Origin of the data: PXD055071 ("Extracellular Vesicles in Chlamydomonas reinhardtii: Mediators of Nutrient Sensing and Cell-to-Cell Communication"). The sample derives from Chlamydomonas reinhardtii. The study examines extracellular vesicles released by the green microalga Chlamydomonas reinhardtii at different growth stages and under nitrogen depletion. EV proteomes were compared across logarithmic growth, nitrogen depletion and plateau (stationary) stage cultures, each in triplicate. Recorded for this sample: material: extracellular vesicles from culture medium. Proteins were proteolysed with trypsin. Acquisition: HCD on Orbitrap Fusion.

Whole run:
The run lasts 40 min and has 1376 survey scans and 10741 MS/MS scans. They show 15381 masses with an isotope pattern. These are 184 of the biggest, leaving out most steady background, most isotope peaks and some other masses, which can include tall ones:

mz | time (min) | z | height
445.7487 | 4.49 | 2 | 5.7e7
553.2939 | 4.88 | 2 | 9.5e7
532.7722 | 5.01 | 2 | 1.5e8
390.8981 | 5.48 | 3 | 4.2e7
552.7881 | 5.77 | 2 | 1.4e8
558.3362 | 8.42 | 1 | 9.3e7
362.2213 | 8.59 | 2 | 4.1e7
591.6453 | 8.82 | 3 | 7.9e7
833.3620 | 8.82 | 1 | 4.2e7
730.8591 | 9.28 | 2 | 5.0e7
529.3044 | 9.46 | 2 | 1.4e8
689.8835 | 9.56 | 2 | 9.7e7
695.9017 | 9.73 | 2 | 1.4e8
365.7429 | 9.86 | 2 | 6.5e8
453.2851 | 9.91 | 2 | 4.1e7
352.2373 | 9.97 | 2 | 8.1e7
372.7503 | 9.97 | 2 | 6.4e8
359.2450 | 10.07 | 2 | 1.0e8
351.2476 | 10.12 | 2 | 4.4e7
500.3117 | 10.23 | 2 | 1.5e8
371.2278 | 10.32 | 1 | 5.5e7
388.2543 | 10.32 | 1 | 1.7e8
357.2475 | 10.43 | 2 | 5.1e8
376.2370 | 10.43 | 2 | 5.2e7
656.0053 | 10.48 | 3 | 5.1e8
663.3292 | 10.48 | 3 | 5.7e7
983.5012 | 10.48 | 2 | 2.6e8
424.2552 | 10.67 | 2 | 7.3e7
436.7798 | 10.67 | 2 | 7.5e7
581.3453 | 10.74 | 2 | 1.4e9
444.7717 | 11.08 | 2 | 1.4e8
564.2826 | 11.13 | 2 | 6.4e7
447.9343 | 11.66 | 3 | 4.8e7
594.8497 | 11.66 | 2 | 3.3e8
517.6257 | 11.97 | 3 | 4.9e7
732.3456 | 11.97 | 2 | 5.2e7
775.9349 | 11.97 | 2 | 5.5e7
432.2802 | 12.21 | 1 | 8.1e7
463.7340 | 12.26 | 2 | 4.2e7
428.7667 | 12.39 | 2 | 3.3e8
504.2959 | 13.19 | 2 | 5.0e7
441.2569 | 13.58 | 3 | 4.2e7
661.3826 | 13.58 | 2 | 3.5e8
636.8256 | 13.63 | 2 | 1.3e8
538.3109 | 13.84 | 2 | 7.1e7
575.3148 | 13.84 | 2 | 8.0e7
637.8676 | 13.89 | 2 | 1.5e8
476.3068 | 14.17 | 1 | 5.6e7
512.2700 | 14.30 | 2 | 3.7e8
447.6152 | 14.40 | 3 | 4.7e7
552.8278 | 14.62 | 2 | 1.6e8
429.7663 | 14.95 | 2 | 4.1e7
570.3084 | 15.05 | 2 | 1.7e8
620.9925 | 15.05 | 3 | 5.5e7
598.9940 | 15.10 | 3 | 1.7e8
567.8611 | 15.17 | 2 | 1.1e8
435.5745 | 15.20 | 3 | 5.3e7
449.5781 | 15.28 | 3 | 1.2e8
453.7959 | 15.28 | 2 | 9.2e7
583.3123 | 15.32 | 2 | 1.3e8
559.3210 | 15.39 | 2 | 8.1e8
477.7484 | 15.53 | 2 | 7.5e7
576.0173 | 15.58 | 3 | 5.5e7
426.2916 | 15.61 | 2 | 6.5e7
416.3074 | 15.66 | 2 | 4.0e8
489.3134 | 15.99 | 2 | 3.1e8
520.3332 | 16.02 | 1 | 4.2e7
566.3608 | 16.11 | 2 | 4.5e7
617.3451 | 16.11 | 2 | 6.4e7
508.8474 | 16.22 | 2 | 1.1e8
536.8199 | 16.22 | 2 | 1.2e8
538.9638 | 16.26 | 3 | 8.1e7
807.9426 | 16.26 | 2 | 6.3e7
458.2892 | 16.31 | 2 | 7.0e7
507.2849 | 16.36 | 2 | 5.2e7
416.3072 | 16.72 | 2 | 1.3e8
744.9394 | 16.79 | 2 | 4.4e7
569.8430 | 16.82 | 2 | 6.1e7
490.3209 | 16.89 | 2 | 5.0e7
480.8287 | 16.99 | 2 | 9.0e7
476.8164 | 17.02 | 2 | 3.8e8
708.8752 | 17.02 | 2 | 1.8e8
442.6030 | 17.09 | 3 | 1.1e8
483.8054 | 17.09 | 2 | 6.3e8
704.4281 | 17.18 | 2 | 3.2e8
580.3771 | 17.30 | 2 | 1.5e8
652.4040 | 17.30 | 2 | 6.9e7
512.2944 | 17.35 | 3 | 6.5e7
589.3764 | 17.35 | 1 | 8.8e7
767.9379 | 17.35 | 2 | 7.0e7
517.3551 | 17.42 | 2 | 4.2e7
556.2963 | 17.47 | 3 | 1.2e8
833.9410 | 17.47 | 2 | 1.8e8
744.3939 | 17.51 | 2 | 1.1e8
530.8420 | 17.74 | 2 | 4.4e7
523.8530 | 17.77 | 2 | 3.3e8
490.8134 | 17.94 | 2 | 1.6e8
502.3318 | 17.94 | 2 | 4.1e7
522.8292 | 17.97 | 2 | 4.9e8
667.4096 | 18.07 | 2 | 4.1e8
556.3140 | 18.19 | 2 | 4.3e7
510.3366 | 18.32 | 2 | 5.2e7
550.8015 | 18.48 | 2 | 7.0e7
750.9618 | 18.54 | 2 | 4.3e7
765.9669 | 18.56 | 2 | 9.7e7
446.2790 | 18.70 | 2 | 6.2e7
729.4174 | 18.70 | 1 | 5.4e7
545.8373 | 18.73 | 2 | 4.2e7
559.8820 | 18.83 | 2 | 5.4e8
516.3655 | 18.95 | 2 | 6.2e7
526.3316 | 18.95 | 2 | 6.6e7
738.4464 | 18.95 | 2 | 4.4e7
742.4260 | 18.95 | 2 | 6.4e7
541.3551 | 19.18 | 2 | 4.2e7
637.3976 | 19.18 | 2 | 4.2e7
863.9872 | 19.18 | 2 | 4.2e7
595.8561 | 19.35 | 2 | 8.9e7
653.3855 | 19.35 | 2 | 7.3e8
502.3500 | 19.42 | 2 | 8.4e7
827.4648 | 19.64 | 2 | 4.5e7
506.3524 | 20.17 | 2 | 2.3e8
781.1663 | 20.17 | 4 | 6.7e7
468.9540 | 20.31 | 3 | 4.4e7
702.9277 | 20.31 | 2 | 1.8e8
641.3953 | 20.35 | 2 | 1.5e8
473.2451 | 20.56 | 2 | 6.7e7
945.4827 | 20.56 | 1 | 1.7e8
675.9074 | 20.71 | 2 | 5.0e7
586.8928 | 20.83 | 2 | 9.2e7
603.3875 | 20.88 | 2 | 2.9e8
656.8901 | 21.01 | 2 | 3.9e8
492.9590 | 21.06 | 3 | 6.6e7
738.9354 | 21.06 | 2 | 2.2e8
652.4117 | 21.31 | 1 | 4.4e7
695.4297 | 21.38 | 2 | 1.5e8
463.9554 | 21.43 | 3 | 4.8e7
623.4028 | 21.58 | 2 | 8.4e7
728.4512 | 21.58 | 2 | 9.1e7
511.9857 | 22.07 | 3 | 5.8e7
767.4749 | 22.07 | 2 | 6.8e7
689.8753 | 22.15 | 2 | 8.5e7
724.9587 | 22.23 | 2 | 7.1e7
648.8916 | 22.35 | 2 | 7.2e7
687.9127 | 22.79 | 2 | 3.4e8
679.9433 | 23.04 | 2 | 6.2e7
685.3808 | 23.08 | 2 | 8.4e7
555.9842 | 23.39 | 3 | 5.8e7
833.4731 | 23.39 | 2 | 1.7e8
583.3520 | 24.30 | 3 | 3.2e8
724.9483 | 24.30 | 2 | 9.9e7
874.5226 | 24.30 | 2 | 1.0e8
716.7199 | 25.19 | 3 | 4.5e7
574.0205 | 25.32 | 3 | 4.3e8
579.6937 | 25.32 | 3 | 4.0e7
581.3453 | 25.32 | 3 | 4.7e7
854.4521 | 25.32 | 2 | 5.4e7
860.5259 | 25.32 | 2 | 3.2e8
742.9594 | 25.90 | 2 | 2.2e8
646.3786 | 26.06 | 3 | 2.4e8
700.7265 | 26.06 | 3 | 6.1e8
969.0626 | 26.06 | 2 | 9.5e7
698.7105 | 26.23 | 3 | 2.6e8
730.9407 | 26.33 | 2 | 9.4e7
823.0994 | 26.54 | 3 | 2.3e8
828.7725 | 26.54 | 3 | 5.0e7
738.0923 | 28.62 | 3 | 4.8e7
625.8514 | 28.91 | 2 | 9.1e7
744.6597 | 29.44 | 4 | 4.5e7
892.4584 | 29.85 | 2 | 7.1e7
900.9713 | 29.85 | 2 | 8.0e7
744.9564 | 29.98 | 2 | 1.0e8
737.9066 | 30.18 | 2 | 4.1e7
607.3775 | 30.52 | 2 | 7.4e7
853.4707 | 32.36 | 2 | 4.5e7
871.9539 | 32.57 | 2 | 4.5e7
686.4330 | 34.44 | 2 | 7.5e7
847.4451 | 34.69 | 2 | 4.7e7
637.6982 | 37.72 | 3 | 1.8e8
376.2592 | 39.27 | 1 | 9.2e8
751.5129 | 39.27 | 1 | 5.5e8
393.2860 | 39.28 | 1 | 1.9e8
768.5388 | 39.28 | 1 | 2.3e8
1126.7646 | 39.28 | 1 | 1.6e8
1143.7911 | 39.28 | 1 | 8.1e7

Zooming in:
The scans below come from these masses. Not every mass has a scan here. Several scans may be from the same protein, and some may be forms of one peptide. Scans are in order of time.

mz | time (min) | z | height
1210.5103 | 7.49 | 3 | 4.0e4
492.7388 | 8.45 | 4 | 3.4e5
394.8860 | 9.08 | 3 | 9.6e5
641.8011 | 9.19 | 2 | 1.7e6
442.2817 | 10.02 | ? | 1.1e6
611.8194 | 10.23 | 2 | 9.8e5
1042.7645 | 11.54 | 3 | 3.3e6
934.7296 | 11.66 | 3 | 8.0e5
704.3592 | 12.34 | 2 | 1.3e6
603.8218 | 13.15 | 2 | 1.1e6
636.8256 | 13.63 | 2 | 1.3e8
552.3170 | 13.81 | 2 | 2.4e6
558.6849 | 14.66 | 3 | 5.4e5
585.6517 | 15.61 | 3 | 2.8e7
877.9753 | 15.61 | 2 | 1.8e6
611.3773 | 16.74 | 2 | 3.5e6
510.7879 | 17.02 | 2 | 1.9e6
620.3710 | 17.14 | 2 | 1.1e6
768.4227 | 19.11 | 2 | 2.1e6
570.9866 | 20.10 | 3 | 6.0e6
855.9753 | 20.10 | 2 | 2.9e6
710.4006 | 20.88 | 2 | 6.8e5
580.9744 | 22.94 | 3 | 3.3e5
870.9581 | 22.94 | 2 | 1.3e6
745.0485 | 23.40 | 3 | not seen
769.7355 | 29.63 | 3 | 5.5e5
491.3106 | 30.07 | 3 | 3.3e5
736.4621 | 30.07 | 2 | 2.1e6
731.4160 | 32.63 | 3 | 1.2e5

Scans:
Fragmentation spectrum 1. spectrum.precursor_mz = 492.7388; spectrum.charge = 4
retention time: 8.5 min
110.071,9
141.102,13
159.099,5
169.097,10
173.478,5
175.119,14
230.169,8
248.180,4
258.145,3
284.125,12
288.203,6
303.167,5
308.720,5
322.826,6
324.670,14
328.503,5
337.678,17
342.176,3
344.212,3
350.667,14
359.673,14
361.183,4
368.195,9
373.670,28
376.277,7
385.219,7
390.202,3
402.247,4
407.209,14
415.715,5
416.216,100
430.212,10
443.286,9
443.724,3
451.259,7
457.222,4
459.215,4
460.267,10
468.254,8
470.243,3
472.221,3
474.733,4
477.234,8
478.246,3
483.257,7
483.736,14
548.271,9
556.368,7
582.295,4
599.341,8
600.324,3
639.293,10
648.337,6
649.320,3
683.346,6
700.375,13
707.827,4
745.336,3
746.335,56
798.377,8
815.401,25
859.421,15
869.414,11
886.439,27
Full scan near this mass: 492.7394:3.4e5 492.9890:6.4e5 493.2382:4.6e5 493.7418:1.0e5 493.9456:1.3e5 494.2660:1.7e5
Peaks accounted for: none
Ranked matches: unknown

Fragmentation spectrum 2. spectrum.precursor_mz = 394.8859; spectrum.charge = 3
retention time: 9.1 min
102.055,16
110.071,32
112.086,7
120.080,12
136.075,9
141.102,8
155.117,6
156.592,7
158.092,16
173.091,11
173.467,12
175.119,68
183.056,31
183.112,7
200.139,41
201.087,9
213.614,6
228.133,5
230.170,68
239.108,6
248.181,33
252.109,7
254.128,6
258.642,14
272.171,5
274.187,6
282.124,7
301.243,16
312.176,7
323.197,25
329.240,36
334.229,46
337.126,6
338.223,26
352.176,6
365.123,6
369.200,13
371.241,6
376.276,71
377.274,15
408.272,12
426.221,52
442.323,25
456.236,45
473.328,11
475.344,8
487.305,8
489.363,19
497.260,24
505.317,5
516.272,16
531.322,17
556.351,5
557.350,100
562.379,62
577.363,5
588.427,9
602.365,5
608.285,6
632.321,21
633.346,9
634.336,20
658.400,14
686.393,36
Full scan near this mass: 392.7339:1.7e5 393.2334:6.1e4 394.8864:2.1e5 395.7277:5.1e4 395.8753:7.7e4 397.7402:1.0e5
Peaks accounted for: {"b3": 557.350, "cleaved tag": 230.170, "y1": 175.119, "y4": 426.221, "b4": 686.393, "b1": 329.240, "immonium H": 110.071, "b2": 442.323, "y5": 497.260, "immonium E": 102.055, "a1": 301.243, "y1-NH3": 158.092, "a4": 658.400, "y3": 369.200, "immonium R-NH3": 112.086, "internal GGH": 252.109, "y2": 312.176, "y2(2+)": 156.592, "y3-NH3": 352.176, "y4(2+)": 213.614, "y6-H2O": 608.285}
Ranked matches: {"[+229.1629]-VLDEAGGHR": "99%"}
Source protein: Pyruvate kinase (CHLRE_05g234700v5, A0A2K3DST4)

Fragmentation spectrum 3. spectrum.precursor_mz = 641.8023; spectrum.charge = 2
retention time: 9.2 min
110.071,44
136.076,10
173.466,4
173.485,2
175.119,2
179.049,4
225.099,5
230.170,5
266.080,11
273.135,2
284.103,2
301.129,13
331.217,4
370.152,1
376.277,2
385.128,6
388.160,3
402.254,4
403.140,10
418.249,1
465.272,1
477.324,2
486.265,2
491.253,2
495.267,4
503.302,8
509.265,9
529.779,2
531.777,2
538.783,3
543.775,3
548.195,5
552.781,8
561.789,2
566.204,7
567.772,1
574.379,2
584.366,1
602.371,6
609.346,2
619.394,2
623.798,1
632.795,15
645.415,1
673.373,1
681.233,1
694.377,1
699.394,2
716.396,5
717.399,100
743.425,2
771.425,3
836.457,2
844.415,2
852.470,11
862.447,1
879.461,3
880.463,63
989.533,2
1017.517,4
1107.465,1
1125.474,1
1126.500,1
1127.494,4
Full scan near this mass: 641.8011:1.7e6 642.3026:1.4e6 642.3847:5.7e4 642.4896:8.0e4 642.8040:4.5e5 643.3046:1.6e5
Peaks accounted for: {"b5": 717.399, "b6": 880.463, "immonium H": 110.071, "precursor-H2O(2+)": 632.795, "internal YH": 301.129, "a6": 852.470, "y2": 266.080, "y3": 403.140, "immonium Y": 136.076, "b7(2+)": 509.265, "b3": 503.302, "b8(2+)": 552.781, "y4": 566.204, "b4": 602.371, "y3-H2O": 385.128, "cleaved tag": 230.170, "internal HS": 225.099, "y4-H2O": 548.195, "b2": 402.254, "b1": 331.217, "y1": 179.049, "b7": 1017.517, "internal YHS": 388.160, "b8-H2O(2+)": 543.775, "b5-H2O": 699.394, "internal YH-CO": 273.135, "a4": 574.379, "y5": 681.233, "b6-H2O": 862.447, "b4-H2O": 584.366, "internal YHS-H2O": 370.152}
Ranked matches: {"[+229.1629]-TATVDYHSC[+57.0215]": "99%"}
Source protein: 60S ribosomal protein L18a (CHLRE_01g047750v5, A8HN50)

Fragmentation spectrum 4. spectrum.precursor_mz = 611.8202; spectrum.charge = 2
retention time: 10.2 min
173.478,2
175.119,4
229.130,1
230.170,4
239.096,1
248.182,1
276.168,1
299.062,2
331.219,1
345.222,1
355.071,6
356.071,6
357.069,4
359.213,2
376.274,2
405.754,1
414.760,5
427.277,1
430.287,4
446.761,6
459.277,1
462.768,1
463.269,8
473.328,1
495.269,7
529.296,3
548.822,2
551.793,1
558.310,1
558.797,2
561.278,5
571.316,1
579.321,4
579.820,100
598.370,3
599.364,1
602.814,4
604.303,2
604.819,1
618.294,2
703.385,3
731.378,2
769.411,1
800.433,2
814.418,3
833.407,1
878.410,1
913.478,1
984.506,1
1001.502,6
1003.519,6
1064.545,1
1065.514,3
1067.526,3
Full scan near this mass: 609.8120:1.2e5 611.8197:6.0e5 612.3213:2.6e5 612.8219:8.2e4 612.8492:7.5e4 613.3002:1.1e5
Peaks accounted for: {"precursor-CH4SO(2+)": 579.820, "b3": 561.278, "cleaved tag": 230.170, "y1": 175.119, "precursor-H2O(2+)": 602.814, "y6-CH4SO": 598.370, "a5": 703.385, "b6-CH4SO": 814.418, "b1": 359.213, "b5": 731.378, "b4": 618.294, "b6": 878.410, "y2-NH3": 229.130, "a1": 331.219, "y3": 345.222, "b7-CH4SO": 913.478}
Ranked matches: {"[+229.1629]-ESDGIM[+15.9949]VAR": "90%"}
Source protein: Pyruvate kinase (CHLRE_05g234700v5, A0A2K3DST4)

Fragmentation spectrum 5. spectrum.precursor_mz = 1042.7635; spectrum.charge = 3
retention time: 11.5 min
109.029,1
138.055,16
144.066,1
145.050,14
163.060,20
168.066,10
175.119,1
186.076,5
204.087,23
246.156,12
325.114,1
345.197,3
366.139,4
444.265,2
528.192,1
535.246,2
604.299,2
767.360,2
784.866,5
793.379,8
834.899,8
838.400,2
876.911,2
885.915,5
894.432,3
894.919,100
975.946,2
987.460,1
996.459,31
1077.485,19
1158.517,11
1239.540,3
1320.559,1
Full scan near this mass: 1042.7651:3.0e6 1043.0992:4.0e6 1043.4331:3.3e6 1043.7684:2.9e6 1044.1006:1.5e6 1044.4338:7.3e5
Peaks accounted for: {"Y1(2+)": 894.919, "Y2(2+)": 996.459, "HexNAc oxonium": 204.087, "Y3(2+)": 1077.485, "HexNAc fragment oxonium": 138.055, "y2": 246.156, "Y4(2+)": 1158.517, "HexNAc-2H2O oxonium": 168.066, "Y0(2+)": 793.379, "HexNAc-H2O oxonium": 186.076, "HexHexNAc oxonium": 366.139, "Y5(2+)": 1239.540, "b1": 345.197, "y5": 535.246, "b2": 444.265, "b3": 604.299, "b4": 767.360, "b5": 838.400, "HexNAc fragment oxonium": 144.066, "y1": 175.119, "Hex2HexNAc oxonium": 528.192}
Ranked matches: {"[+229.1629]-DVC[+57.0215]YAN[+1540.5285]VSSDAR": "90%"}
Source protein: Choline transporter-like protein (CHLRE_01g021500v5, A0A2K3E635)

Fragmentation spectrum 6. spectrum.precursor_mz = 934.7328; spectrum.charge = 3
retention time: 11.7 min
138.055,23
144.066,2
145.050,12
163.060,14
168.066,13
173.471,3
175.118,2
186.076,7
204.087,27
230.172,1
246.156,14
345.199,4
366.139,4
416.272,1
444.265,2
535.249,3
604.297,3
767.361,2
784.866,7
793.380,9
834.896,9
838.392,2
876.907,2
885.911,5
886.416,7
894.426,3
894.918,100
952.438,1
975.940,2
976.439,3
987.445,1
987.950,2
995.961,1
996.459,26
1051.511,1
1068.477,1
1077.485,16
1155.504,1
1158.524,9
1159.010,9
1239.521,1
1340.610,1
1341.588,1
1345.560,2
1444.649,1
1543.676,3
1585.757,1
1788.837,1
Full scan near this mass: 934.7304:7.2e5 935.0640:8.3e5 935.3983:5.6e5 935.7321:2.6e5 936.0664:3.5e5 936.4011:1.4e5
Peaks accounted for: {"Y1(2+)": 894.918, "HexNAc oxonium": 204.087, "Y2(2+)": 996.459, "HexNAc fragment oxonium": 138.055, "Y3(2+)": 1077.485, "y2": 246.156, "HexNAc-2H2O oxonium": 168.066, "Y0(2+)": 793.380, "Y4(2+)": 1158.524, "HexNAc-H2O oxonium": 186.076, "HexHexNAc oxonium": 366.139, "b1": 345.199, "y5": 535.249, "b3": 604.297, "b5": 838.392, "b4": 767.361, "b2": 444.265, "HexNAc fragment oxonium": 144.066, "y1": 175.118, "b10": 1340.610, "Y5(2+)": 1239.521, "Y1": 1788.837, "b7": 1051.511, "Y0": 1585.757, "cleaved tag": 230.172, "b6": 952.438, "a2": 416.272}
Ranked matches: {"[+229.1629]-DVC[+57.0215]YAN[+1216.4229]VSSDAR": "90%"}
Source protein: Choline transporter-like protein (CHLRE_01g021500v5, A0A2K3E635)

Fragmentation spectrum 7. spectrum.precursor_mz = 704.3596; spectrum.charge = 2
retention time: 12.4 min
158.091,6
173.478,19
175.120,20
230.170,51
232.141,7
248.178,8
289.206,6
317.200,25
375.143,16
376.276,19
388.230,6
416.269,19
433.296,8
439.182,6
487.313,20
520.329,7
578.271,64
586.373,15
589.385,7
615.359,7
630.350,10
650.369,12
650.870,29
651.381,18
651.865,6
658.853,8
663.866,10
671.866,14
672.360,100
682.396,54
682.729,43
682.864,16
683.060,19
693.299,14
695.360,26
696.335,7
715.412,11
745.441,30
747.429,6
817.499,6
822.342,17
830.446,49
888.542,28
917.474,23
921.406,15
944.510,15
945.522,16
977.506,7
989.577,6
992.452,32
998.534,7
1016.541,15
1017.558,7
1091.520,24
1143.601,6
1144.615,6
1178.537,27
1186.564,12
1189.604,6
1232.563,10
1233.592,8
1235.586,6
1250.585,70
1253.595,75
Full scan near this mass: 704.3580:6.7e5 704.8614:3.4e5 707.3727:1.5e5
Peaks accounted for: {"y5": 578.271, "cleaved tag": 230.170, "b6": 830.446, "y9": 992.452, "precursor-H2O(2+)": 695.360, "b1": 317.200, "y10": 1091.520, "b7": 917.474, "b3": 487.313, "y1": 175.120, "b2": 416.269, "y7": 822.342, "y3-NH3": 375.143, "b4": 586.373, "b8": 1016.541, "y8": 921.406, "y6": 693.299, "b5": 715.412, "b10": 1233.592, "y2": 232.141, "b8-H2O": 998.534, "a1": 289.206, "y1-NH3": 158.091}
Ranked matches: {"[+229.1629]-SVAVEDSVC[+57.0215]GR": "99%"}
Source protein: Pherophorin domain-containing protein (CHLRE_11g468362v5, A0A2K3D850)

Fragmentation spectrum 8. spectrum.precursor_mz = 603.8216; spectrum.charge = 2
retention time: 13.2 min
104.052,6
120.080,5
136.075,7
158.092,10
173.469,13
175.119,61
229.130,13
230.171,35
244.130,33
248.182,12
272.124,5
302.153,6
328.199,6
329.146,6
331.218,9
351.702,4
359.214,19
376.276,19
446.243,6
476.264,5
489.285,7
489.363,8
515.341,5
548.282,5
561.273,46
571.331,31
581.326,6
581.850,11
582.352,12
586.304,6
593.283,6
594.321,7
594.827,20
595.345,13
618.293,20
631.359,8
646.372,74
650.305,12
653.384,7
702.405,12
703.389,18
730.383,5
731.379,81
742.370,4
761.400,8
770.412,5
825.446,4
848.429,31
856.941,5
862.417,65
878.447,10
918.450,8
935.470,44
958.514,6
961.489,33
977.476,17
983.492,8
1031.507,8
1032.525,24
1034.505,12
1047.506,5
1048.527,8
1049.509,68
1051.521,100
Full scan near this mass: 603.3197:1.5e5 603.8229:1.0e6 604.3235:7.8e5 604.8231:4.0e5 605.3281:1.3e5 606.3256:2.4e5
Compared with scan 4, this peptide measures about 16.00 Da lighter. Recurring here: scan 4's b1, b3, b4, b5 and y1. Moved by the same mass: scan 4's b6 to 862.417.
Peaks accounted for: {"b5": 731.379, "y6": 646.372, "b6": 862.417, "y1": 175.119, "b3": 561.273, "cleaved tag": 230.171, "b7": 961.489, "y8": 848.429, "b8": 1032.525, "b4": 618.293, "b1": 359.214, "a5": 703.389, "y2-NH3": 229.130, "y1-NH3": 158.092, "a1": 331.218, "y7": 761.400, "immonium M": 104.052, "y3-NH3": 328.199, "b2": 446.243, "internal GIM": 302.153, "y4": 476.264}
Ranked matches: {"[+229.1629]-ESDGIMVAR": "99%"}
Source protein: Pyruvate kinase (CHLRE_05g234700v5, A0A2K3DST4)

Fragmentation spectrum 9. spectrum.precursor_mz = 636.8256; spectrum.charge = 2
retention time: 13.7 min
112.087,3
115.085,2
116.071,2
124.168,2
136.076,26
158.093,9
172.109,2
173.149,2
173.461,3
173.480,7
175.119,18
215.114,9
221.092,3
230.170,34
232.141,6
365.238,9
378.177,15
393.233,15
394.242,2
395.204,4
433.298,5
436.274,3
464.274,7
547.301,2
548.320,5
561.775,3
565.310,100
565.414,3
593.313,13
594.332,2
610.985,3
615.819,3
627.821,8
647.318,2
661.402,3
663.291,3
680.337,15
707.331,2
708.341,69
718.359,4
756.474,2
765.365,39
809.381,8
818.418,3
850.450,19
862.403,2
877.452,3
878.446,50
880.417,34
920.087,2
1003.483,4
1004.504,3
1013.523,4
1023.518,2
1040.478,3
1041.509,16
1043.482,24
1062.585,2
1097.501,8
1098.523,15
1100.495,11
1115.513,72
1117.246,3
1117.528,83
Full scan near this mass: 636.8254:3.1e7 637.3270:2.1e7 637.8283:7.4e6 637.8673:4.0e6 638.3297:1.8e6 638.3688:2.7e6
Peaks accounted for: {"y5": 565.310, "b4": 708.341, "b6": 878.446, "b5": 765.365, "cleaved tag": 230.170, "y8": 880.417, "immonium Y": 136.076, "a6": 850.450, "y1": 175.119, "b7": 1041.509, "y6": 680.337, "y3-NH3": 378.177, "b1": 393.233, "b8": 1098.523, "b3": 593.313, "y1-NH3": 158.093, "y2-NH3": 215.114, "a1": 365.238, "precursor-H2O(2+)": 627.821, "y7": 809.381, "b2": 464.274, "y2": 232.141, "y3": 395.204, "immonium R-NH3": 112.087, "a2": 436.274, "internal YG": 221.092, "y8-H2O": 862.403}
Ranked matches: {"[+229.1629]-YAEDGLYGR": "99%"}
Source protein: Choline transporter-like protein (CHLRE_01g021500v5, A0A2K3E635)

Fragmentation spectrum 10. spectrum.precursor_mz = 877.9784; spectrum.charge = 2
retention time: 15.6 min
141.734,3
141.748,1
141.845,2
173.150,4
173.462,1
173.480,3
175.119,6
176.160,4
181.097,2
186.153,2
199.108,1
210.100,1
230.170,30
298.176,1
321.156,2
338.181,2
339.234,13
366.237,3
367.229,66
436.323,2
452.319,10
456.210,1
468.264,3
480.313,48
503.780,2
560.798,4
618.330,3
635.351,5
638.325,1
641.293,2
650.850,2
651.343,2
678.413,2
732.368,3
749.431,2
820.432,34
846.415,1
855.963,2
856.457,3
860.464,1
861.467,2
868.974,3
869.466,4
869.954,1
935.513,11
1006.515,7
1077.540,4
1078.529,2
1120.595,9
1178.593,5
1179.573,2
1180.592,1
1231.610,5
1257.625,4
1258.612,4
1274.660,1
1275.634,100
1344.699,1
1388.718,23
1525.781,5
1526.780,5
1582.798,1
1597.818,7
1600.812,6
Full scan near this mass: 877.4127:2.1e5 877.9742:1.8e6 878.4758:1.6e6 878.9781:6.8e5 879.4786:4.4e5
Peaks accounted for: {"y12": 1275.634, "b1": 367.229, "b2": 480.313, "y7": 820.432, "cleaved tag": 230.170, "y13": 1388.718, "a1": 339.234, "b7": 935.513, "a2": 452.319, "b9": 1120.595, "y1": 175.119, "y5": 635.351, "y10": 1077.540, "precursor-NH3(2+)": 869.466, "b9(2+)": 560.798, "y12-H2O": 1257.625, "y12-NH3": 1258.612, "precursor-H2O(2+)": 868.974, "y6-NH3": 732.368, "b7(2+)": 468.264, "y5-NH3": 618.330, "y2": 338.181, "b4": 678.413, "y2-NH3": 321.156, "b11-H2O(2+)": 650.850, "internal PT-H2O": 181.097, "b11-NH3(2+)": 651.343, "b8(2+)": 503.780, "y12(2+)": 638.325, "internal PT": 199.108, "internal PTAAD": 456.210, "internal PTV": 298.176}
Ranked matches: {"[+229.1629]-HLPTAADANPTVYR": "99%"}
Source protein: 60S ribosomal protein L18a (CHLRE_01g047750v5, A8HN50)

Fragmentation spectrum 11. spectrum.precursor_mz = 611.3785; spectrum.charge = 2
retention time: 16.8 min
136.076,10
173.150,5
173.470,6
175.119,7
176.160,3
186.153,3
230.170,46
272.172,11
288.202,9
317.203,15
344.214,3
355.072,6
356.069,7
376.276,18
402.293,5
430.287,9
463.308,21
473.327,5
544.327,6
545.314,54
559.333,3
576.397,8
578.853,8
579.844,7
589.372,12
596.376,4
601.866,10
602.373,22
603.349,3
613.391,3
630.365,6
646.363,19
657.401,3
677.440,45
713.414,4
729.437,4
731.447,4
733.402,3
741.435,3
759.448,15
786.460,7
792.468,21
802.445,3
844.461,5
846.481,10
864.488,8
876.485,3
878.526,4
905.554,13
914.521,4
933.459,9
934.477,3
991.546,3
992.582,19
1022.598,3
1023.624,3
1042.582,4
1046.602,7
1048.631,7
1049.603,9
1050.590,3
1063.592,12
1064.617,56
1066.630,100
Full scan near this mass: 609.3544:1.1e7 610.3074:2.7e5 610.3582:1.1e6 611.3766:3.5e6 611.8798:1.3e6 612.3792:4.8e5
Peaks accounted for: {"b3": 545.314, "cleaved tag": 230.170, "y4": 677.440, "precursor-H2O(2+)": 602.373, "y2": 463.308, "y5": 792.468, "b4": 646.363, "y1": 376.276, "b5": 759.448, "b1": 317.203, "y6": 905.554, "b6": 846.481, "b2": 430.287, "y3": 576.397, "a2": 402.293, "a5": 731.447, "b5-H2O": 741.435}
Ranked matches: {"[+229.1629]-SLDTISK[+229.1629]": "99%"}
Source protein: TmcB/TmcC TPR repeats domain-containing protein (CHLRE_01g004124v5, A0A2K3E4X8)

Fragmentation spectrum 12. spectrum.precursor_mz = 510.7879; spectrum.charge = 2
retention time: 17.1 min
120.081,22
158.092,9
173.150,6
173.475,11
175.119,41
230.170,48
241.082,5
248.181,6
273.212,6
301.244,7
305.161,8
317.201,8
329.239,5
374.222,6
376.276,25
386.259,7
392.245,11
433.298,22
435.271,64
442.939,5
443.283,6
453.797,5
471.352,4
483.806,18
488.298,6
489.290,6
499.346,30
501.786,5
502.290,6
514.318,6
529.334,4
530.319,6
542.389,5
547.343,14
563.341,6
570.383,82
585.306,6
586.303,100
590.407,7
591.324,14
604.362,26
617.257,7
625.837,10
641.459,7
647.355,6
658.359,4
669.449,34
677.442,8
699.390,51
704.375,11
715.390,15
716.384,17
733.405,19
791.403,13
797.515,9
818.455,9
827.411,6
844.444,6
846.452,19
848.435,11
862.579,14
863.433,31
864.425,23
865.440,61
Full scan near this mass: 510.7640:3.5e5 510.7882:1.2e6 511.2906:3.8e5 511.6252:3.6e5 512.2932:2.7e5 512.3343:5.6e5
Peaks accounted for: {"b4": 586.303, "y3": 435.271, "b5": 699.390, "cleaved tag": 230.170, "y1": 175.119, "immonium F": 120.081, "b6": 846.452, "y6": 704.375, "y1-NH3": 158.092, "a6": 818.455, "y2-NH3": 305.161, "b1": 317.201, "y5": 647.355, "a3": 443.283, "b2": 374.222, "precursor-H2O(2+) 13C": 502.290, "precursor-H2O(2+)": 501.786}
Ranked matches: {"[+229.1629]-SGPDLFR": "90%"}
Source protein: TmcB/TmcC TPR repeats domain-containing protein (CHLRE_01g004124v5, A0A2K3E4X8)

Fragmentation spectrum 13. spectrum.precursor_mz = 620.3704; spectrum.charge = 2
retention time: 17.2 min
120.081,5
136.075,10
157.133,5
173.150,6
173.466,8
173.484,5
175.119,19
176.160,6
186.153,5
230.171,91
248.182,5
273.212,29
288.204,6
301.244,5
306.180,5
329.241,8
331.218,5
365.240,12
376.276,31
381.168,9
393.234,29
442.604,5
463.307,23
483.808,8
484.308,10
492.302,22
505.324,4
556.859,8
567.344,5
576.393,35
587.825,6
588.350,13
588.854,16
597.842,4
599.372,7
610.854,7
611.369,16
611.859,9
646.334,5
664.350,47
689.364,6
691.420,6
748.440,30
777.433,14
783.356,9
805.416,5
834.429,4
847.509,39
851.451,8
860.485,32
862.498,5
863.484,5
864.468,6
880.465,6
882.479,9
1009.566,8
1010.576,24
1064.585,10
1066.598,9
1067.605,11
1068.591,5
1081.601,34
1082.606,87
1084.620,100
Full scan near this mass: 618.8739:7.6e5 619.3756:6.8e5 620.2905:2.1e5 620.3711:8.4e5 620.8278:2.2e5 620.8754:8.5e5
Peaks accounted for: {"cleaved tag": 230.171, "b4": 664.350, "y6": 847.509, "y3": 576.393, "y1": 376.276, "y5": 748.440, "b1": 393.234, "y2": 463.307, "b2": 492.302, "precursor-H2O(2+)": 611.369, "b5": 777.433, "a1": 365.240, "immonium Y": 136.075, "precursor-NH3(2+)": 611.859, "y4": 691.420, "b6": 864.468, "b4-H2O": 646.334}
Ranked matches: {"[+229.1629]-YVGDISK[+229.1629]": "99%"}
Source protein: Choline transporter-like protein (CHLRE_01g021500v5, A0A2K3E635)

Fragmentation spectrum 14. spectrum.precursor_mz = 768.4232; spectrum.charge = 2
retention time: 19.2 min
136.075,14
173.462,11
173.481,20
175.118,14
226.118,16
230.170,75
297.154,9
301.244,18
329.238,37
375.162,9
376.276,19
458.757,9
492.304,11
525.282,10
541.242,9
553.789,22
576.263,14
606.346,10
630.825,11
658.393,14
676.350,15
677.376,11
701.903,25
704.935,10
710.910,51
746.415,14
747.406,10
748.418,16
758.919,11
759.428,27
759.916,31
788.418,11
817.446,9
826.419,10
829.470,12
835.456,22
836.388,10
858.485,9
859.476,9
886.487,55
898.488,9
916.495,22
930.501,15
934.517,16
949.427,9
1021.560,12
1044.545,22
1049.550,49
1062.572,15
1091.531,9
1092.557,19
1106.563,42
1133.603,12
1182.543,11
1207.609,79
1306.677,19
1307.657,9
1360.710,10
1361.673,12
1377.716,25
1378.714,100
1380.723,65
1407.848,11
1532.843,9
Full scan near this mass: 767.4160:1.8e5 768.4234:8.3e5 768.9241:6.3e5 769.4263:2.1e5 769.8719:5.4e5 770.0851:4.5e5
Peaks accounted for: {"y11": 1207.609, "cleaved tag": 230.170, "b1": 329.238, "precursor-NH3(2+)": 759.916, "precursor-H2O(2+)": 759.428, "b11(2+)": 701.903, "b6": 835.456, "b7-H2O": 916.495, "y10": 1044.545, "a1": 301.244, "b5": 748.418, "b7": 934.517, "b8": 1062.572, "y9": 930.501, "immonium Y": 136.075, "b9": 1133.603, "b2": 492.304, "y7": 788.418, "b4": 677.376, "b3": 606.346, "b6-H2O": 817.446, "y8": 859.476}
Ranked matches: {"[+229.1629]-VYNAASVQALRD": "99%"}
Source protein: ribose-phosphate diphosphokinase (CHLRE_08g378850v5, A0A2K3DHX3)

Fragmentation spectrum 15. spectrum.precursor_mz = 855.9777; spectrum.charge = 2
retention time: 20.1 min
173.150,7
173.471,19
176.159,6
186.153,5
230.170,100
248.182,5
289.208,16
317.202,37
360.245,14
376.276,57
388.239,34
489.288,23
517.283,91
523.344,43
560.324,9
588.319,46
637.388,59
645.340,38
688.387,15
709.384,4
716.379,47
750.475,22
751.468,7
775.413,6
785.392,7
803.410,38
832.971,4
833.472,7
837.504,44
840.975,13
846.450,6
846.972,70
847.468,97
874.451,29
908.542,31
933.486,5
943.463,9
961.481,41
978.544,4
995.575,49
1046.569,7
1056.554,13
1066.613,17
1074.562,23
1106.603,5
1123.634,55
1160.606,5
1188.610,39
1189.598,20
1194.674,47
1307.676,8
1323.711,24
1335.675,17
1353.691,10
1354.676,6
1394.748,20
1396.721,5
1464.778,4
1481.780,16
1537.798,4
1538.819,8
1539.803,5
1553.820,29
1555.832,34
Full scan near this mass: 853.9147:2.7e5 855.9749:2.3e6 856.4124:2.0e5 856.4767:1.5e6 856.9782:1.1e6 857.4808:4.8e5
Peaks accounted for: {"cleaved tag": 230.170, "precursor-NH3(2+)": 847.468, "b3": 517.283, "precursor-H2O(2+)": 846.972, "y3": 637.388, "y1": 376.276, "y9": 1123.634, "y7": 995.575, "b6": 716.379, "y10": 1194.674, "b4": 588.319, "y5": 837.504, "y2": 523.344, "b9": 961.481, "b11": 1188.610, "b5": 645.340, "b7": 803.410, "b1": 317.202, "b2": 388.239, "y6": 908.542, "b8": 874.451, "y11": 1323.711, "a3": 489.288, "b10": 1074.562, "y4": 750.475, "y12": 1394.748, "y8": 1066.613, "b12": 1335.675, "a1": 289.208, "a6": 688.387, "a2": 360.245, "b10-H2O": 1056.554, "a4": 560.324, "b9-H2O": 943.463, "a12": 1307.676, "a10": 1046.569, "a7": 775.413, "a8": 846.450, "a11": 1160.606, "y9-NH3": 1106.603, "a9": 933.486, "y7-NH3": 978.544}
Ranked matches: {"[+229.1629]-SAEAGASASLNFK[+229.1629]": "99%"}
Source protein: Choline transporter-like protein (CHLRE_01g021500v5, A0A2K3E635)

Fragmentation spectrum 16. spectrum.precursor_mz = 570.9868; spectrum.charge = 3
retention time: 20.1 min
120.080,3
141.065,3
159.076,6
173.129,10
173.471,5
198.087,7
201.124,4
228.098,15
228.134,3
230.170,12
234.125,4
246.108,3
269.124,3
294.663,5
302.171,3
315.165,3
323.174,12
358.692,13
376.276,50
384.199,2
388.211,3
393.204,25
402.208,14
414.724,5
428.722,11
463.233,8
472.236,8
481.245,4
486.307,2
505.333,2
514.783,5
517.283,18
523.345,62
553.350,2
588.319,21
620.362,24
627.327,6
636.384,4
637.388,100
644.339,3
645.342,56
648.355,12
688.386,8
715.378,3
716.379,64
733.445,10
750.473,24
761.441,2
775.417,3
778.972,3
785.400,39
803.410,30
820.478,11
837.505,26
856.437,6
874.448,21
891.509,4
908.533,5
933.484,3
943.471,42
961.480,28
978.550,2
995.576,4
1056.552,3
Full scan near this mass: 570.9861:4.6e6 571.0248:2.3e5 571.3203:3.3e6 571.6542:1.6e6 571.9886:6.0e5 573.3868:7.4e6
Same neutral mass as scan 15, in a different charge state and at about the same time. The peaks in common include scan 15's b9, y1, y2, y3, y4, y5, y6 and y7.
Peaks accounted for: {"y3": 637.388, "b6": 716.379, "y2": 523.345, "b5": 645.342, "y1": 376.276, "b9-H2O": 943.471, "b7-H2O": 785.400, "b7": 803.410, "b9": 961.480, "y5": 837.505, "y4": 750.473, "y3-NH3": 620.362, "b4": 588.319, "b8": 874.448, "b3": 517.283, "internal SAS-H2O": 228.098, "cleaved tag": 230.170, "y5-NH3": 820.478, "internal SL-CO": 173.129, "y4-NH3": 733.445, "a6": 688.386, "b8-H2O": 856.437, "b5-H2O": 627.327, "internal AS": 159.076, "y6": 908.533, "internal SL": 201.124, "y6-NH3": 891.509, "y7": 995.576, "a9": 933.484, "immonium F": 120.080, "a7": 775.417, "internal SAS": 246.108, "internal LN": 228.134, "internal AS-H2O": 141.065, "internal SLN": 315.165, "b10-H2O": 1056.552, "y7-NH3": 978.550, "y2-H2O": 505.333}
Ranked matches: {"[+229.1629]-SAEAGASASLNFK[+229.1629]": "99%"}
Source protein: Choline transporter-like protein (CHLRE_01g021500v5, A0A2K3E635)

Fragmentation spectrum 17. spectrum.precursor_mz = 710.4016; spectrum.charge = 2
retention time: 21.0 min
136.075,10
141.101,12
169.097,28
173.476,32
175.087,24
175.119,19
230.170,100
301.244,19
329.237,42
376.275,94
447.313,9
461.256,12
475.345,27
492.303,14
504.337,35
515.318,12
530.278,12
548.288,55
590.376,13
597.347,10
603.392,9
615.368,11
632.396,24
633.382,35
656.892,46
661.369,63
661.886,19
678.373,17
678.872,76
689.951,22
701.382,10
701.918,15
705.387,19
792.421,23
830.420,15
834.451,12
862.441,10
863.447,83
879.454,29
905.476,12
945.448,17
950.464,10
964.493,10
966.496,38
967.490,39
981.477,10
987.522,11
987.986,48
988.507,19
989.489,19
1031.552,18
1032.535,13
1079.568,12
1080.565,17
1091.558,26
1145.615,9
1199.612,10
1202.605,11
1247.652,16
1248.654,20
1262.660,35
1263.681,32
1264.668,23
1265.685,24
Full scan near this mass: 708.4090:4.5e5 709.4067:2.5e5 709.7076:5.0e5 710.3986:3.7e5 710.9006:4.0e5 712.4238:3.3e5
Peaks accounted for: {"cleaved tag": 230.170, "y1": 376.275, "b1": 329.237, "y2": 475.345, "y7": 1091.558, "y4": 705.387, "a1": 301.244, "b6": 945.448, "b5": 830.420, "y3": 590.376, "y6": 905.476, "b2": 515.318, "y5": 834.451, "precursor-H2O(2+)": 701.382}
Ranked matches: {"[+229.1629]-VWAEDDVK[+229.1629]": "99%"}
Source protein: 60S ribosomal protein L18a (CHLRE_01g047750v5, A8HN50)

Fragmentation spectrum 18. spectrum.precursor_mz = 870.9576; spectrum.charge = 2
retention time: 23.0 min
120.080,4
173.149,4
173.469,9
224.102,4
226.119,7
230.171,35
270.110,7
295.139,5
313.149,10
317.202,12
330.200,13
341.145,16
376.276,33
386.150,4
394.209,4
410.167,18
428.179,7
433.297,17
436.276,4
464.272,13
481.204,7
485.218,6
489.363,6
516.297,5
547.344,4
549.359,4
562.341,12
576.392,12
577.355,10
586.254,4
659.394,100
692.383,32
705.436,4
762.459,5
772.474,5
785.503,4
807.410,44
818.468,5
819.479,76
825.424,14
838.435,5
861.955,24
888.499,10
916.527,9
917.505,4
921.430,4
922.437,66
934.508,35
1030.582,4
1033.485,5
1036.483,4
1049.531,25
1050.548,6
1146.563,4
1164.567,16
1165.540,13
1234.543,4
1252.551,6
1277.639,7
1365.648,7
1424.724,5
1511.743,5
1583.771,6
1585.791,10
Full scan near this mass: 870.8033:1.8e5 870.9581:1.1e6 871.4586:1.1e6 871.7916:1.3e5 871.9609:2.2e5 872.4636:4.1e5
Peaks accounted for: {"y6": 819.479, "b6": 922.437, "b5": 807.410, "y7": 934.508, "cleaved tag": 230.171, "y1": 376.276, "b4": 692.383, "y8": 1049.531, "precursor-H2O(2+)": 861.955, "y9": 1164.567, "b2": 464.272, "b1": 317.202, "y3": 576.392, "b3": 577.355, "b11": 1365.648, "y10": 1277.639, "b10": 1252.551, "y2": 489.363, "y5": 762.459, "y11": 1424.724, "y9-H2O": 1146.563, "immonium F": 120.080, "b10-H2O": 1234.543, "a2": 436.276, "b8": 1036.483, "y4": 705.436, "a3": 549.359}
Ranked matches: {"[+229.1629]-SFLDDN[+0.9840]GGESIK[+229.1629]": "99%"}
Source protein: Pyruvate kinase (CHLRE_05g234700v5, A0A2K3DST4)

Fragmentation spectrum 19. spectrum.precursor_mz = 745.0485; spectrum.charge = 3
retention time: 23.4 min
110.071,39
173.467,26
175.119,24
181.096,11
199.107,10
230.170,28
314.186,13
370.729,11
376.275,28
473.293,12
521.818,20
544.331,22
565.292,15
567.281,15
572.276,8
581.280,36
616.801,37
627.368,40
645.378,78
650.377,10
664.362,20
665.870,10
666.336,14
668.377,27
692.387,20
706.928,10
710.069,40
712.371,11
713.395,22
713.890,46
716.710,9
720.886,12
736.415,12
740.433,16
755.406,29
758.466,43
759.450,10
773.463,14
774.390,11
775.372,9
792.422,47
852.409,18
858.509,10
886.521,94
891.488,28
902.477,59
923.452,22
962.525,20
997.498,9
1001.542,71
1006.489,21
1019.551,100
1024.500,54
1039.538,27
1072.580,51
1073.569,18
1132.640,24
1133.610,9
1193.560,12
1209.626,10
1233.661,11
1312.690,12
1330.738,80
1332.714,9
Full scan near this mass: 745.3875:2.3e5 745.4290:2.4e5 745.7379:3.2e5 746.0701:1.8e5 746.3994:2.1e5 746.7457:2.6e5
Peaks accounted for: {"y9": 1001.542, "y8": 902.477, "b7": 1024.500, "y10": 1072.580, "immonium H": 110.071, "b9(2+)": 616.801, "b8(2+)": 581.280, "y7": 755.406, "cleaved tag": 230.170, "y6": 668.377, "y1": 175.119, "b6": 923.452, "b7-H2O": 1006.489, "b4": 692.387, "b5": 852.409, "b10(2+)": 666.336, "b12-H2O(2+)": 774.390, "y11": 1209.626, "b8-H2O(2+)": 572.276}
Ranked matches: {"[+229.1629]-EVYAC[+57.0215]ATHAVFSPPAVER": "99%"}
Source protein: ribose-phosphate diphosphokinase (CHLRE_08g378850v5, A0A2K3DHX3)

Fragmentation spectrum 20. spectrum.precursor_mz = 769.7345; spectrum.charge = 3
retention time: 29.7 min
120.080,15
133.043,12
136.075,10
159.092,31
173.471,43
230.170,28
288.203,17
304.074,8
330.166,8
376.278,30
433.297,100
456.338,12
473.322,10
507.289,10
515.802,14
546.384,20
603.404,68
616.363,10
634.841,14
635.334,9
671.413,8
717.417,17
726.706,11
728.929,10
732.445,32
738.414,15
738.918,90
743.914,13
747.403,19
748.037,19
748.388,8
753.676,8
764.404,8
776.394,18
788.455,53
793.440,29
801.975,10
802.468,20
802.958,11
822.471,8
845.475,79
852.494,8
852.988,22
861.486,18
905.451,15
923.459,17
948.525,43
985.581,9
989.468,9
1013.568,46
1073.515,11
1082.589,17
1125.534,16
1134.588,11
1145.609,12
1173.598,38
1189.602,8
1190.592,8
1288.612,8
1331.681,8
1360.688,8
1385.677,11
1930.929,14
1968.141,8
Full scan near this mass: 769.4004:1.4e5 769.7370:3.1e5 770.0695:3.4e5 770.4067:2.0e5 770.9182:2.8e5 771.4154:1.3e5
Peaks accounted for: {"y2": 433.297, "b6": 845.475, "y4": 603.404, "b5": 788.455, "b8": 1013.568, "y7": 948.525, "b9": 1173.598, "y5": 732.445, "immonium W": 159.092, "y1": 376.278, "cleaved tag": 230.170, "y3": 546.384, "y6": 861.486, "b4": 717.417, "a9": 1145.609, "immonium C(cam)": 133.043, "b2": 456.338, "y8": 1134.588, "b3": 616.363}
Ranked matches: {"[+229.1629]-IIC[+57.0215]TAGPAC[+57.0215]WSEEGLGK[+229.1629]": "99%"}
Source protein: Pyruvate kinase (CHLRE_05g234700v5, A0A2K3DST4)

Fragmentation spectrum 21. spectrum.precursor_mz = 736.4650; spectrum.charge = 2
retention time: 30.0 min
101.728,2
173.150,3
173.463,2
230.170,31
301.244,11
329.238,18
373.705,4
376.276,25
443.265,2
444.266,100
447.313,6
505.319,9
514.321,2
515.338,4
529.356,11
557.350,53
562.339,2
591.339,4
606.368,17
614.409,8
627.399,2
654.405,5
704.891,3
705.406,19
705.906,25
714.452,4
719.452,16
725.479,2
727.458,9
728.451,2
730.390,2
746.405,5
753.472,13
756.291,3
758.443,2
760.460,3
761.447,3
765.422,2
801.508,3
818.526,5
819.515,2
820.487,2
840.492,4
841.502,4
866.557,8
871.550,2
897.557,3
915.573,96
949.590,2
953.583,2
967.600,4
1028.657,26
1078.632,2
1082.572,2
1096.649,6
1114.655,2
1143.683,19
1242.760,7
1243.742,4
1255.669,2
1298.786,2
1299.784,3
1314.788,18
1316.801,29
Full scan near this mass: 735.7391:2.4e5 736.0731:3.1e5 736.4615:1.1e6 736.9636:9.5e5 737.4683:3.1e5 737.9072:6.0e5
Peaks accounted for: {"b2": 444.266, "y6": 915.573, "b3": 557.350, "cleaved tag": 230.170, "y7": 1028.657, "y1": 376.276, "y8": 1143.683, "b1": 329.238, "y3": 606.368, "y4": 719.452, "b5": 753.472, "a3": 529.356, "a1": 301.244, "y2": 505.319, "precursor-H2O(2+)": 727.458, "b6": 866.557, "b8": 1096.649, "b4": 654.405, "y5": 818.526, "b7": 967.600, "y6-H2O": 897.557, "a5": 725.479, "b7-H2O": 949.590, "b8-H2O": 1078.632}
Ranked matches: {"[+229.1629]-VDIPVLTEK[+229.1629]": "99%"}
Source protein: Pyruvate kinase (CHLRE_05g234700v5, A0A2K3DST4)

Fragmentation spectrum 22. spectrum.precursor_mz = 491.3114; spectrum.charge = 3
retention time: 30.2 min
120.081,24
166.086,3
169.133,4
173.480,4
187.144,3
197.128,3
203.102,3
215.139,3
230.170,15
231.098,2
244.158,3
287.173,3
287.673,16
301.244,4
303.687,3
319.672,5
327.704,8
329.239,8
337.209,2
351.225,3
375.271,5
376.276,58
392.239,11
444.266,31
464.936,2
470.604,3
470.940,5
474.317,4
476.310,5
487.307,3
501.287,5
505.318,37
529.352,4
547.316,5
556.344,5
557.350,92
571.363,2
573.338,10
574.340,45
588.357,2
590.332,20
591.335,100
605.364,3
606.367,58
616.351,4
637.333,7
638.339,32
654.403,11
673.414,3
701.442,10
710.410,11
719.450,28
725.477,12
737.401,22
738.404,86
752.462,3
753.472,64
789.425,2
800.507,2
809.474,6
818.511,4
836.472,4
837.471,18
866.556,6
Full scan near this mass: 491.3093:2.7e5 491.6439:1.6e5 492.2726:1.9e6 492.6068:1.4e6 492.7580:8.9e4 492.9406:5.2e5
Same neutral mass as scan 21, at another charge and at about the same time. Shared peaks include scan 21's b4, b5, b6, y1, y2, y3, y4 and y5.
Peaks accounted for: {"b3": 557.350, "b5": 753.472, "y3": 606.367, "y1": 376.276, "y2": 505.318, "b2": 444.266, "y4": 719.450, "cleaved tag": 230.170, "a5": 725.477, "b4": 654.403, "y4-H2O": 701.442, "b1": 329.239, "b6": 866.556, "a3": 529.352, "y5": 818.511, "a1": 301.244, "internal PV-CO": 169.133, "internal TE-CO": 203.102, "y2-H2O": 487.307, "y3(2+)": 303.687, "y4-H2O(2+)": 351.225, "internal PV": 197.128, "internal LT-CO": 187.144, "internal LT": 215.139, "y2-H2O(2+)": 244.158, "internal TE": 231.098, "y3-H2O": 588.357, "y5-H2O": 800.507}
Ranked matches: {"[+229.1629]-VDIPVLTEK[+229.1629]": "99%"}
Source protein: Pyruvate kinase (CHLRE_05g234700v5, A0A2K3DST4)

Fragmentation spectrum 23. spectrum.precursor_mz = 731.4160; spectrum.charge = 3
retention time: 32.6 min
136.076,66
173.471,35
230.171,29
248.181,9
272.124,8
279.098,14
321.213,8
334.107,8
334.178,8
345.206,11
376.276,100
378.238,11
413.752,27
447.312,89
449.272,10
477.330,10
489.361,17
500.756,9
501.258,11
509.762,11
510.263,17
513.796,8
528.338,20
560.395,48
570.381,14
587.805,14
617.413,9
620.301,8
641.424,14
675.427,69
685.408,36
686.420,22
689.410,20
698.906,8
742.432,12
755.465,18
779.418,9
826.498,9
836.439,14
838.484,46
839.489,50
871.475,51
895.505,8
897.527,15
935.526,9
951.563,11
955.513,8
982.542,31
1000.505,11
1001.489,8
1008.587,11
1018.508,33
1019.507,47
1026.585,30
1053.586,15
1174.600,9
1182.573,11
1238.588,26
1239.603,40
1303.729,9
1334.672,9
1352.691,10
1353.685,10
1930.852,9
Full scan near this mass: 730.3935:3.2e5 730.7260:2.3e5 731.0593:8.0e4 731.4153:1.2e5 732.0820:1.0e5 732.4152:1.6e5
Peaks accounted for: {"y1": 376.276, "immonium Y": 136.076, "y6": 982.542, "b8": 1026.585, "cleaved tag": 230.171, "b3": 528.338, "b5": 755.465, "y2": 489.361, "y7": 1053.586, "b7": 897.527, "b4": 641.424, "b8-H2O": 1008.587, "b6": 826.498, "y3": 617.413, "y5": 895.505, "internal AAE": 272.124}
Ranked matches: {"[+229.1629]-NAIINAAELASYDQIK[+229.1629]": "99%"}
Source protein: Uncharacterized protein (CHLRE_06g278750v5, A8J1X0)
Probable second peptide in the scan: [+229.1629]-INLDGEM[+15.9949]YGLYDLAK[+229.1629], charge 3, m/z 730.39; its peaks: y2 447.312, y3 560.395, b3 570.381, y4 675.427, b4 685.408, b5 742.432, y5 838.484, b6 871.475, b7 1018.508, b9 1238.588

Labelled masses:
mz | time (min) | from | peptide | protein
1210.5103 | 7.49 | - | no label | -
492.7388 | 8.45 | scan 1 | no label | -
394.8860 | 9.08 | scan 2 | [+229.1629]-VLDEAGGHR | Pyruvate kinase (A0A2K3DST4)
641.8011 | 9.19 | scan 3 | [+229.1629]-TATVDYHSC[+57.0215] | 60S ribosomal protein L18a (A8HN50)
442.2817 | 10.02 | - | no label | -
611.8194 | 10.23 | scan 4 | [+229.1629]-ESDGIM[+15.9949]VAR | Pyruvate kinase (A0A2K3DST4)
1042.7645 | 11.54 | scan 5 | [+229.1629]-DVC[+57.0215]YAN[+1540.5285]VSSDAR | Choline transporter-like protein (A0A2K3E635)
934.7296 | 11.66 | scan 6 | [+229.1629]-DVC[+57.0215]YAN[+1216.4229]VSSDAR | Choline transporter-like protein (A0A2K3E635)
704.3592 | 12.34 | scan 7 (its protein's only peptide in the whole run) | [+229.1629]-SVAVEDSVC[+57.0215]GR | Pherophorin domain-containing protein (A0A2K3D850) (rests on one peptide)
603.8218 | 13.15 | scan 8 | [+229.1629]-ESDGIMVAR | Pyruvate kinase (A0A2K3DST4)
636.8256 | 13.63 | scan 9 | [+229.1629]-YAEDGLYGR | Choline transporter-like protein (A0A2K3E635)
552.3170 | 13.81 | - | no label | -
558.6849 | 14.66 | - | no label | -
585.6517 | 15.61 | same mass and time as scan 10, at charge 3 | [+229.1629]-HLPTAADANPTVYR | 60S ribosomal protein L18a (A8HN50)
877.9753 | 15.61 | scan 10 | [+229.1629]-HLPTAADANPTVYR | 60S ribosomal protein L18a (A8HN50)
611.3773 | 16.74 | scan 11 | [+229.1629]-SLDTISK[+229.1629] | TmcB/TmcC TPR repeats domain-containing protein (A0A2K3E4X8)
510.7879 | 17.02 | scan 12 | [+229.1629]-SGPDLFR | TmcB/TmcC TPR repeats domain-containing protein (A0A2K3E4X8)
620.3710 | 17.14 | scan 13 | [+229.1629]-YVGDISK[+229.1629] | Choline transporter-like protein (A0A2K3E635)
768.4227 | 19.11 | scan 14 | [+229.1629]-VYNAASVQALRD | ribose-phosphate diphosphokinase (A0A2K3DHX3)
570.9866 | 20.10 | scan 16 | [+229.1629]-SAEAGASASLNFK[+229.1629] | Choline transporter-like protein (A0A2K3E635)
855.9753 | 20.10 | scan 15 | [+229.1629]-SAEAGASASLNFK[+229.1629] | Choline transporter-like protein (A0A2K3E635)
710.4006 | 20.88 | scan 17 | [+229.1629]-VWAEDDVK[+229.1629] | 60S ribosomal protein L18a (A8HN50)
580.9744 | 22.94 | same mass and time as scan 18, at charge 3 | [+229.1629]-SFLDDN[+0.9840]GGESIK[+229.1629] | Pyruvate kinase (A0A2K3DST4)
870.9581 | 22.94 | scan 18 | [+229.1629]-SFLDDN[+0.9840]GGESIK[+229.1629] | Pyruvate kinase (A0A2K3DST4)
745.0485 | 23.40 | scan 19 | [+229.1629]-EVYAC[+57.0215]ATHAVFSPPAVER | ribose-phosphate diphosphokinase (A0A2K3DHX3)
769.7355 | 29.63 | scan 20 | [+229.1629]-IIC[+57.0215]TAGPAC[+57.0215]WSEEGLGK[+229.1629] | Pyruvate kinase (A0A2K3DST4)
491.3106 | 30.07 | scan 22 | [+229.1629]-VDIPVLTEK[+229.1629] | Pyruvate kinase (A0A2K3DST4)
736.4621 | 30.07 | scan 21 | [+229.1629]-VDIPVLTEK[+229.1629] | Pyruvate kinase (A0A2K3DST4)
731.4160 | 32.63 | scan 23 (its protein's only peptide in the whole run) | [+229.1629]-NAIINAAELASYDQIK[+229.1629] | Uncharacterized protein (A8J1X0) (rests on one peptide)

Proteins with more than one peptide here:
- Scans 2, 4, 8, 18, 20, 21 and 22: 5 peptides of Pyruvate kinase (CHLRE_05g234700v5, A0A2K3DST4). These scans cover residues 162-178, 332-340, 405-413, 945-953 and 2029-2040 of its 2306 residues.
- Scans 3, 10 and 17: 3 peptides of 60S ribosomal protein L18a (CHLRE_01g047750v5, A8HN50). These scans cover residues 18-31, 34-41 and 131-139 of its 182 residues.
- Scans 5, 6, 9, 13, 15 and 16: 4 peptides of Choline transporter-like protein (CHLRE_01g021500v5, A0A2K3E635). These scans cover residues 135-143, 271-277, 443-455 and 504-515 of its 803 residues.
- Scans 11 and 12: 2 peptides of TmcB/TmcC TPR repeats domain-containing protein (CHLRE_01g004124v5, A0A2K3E4X8). These scans cover residues 1757-1763 and 1876-1882 of its 2507 residues.
- Scans 14 and 19: 2 peptides of ribose-phosphate diphosphokinase (CHLRE_08g378850v5, A0A2K3DHX3). These scans cover residues 346-363 and 405-416 of its 416 residues.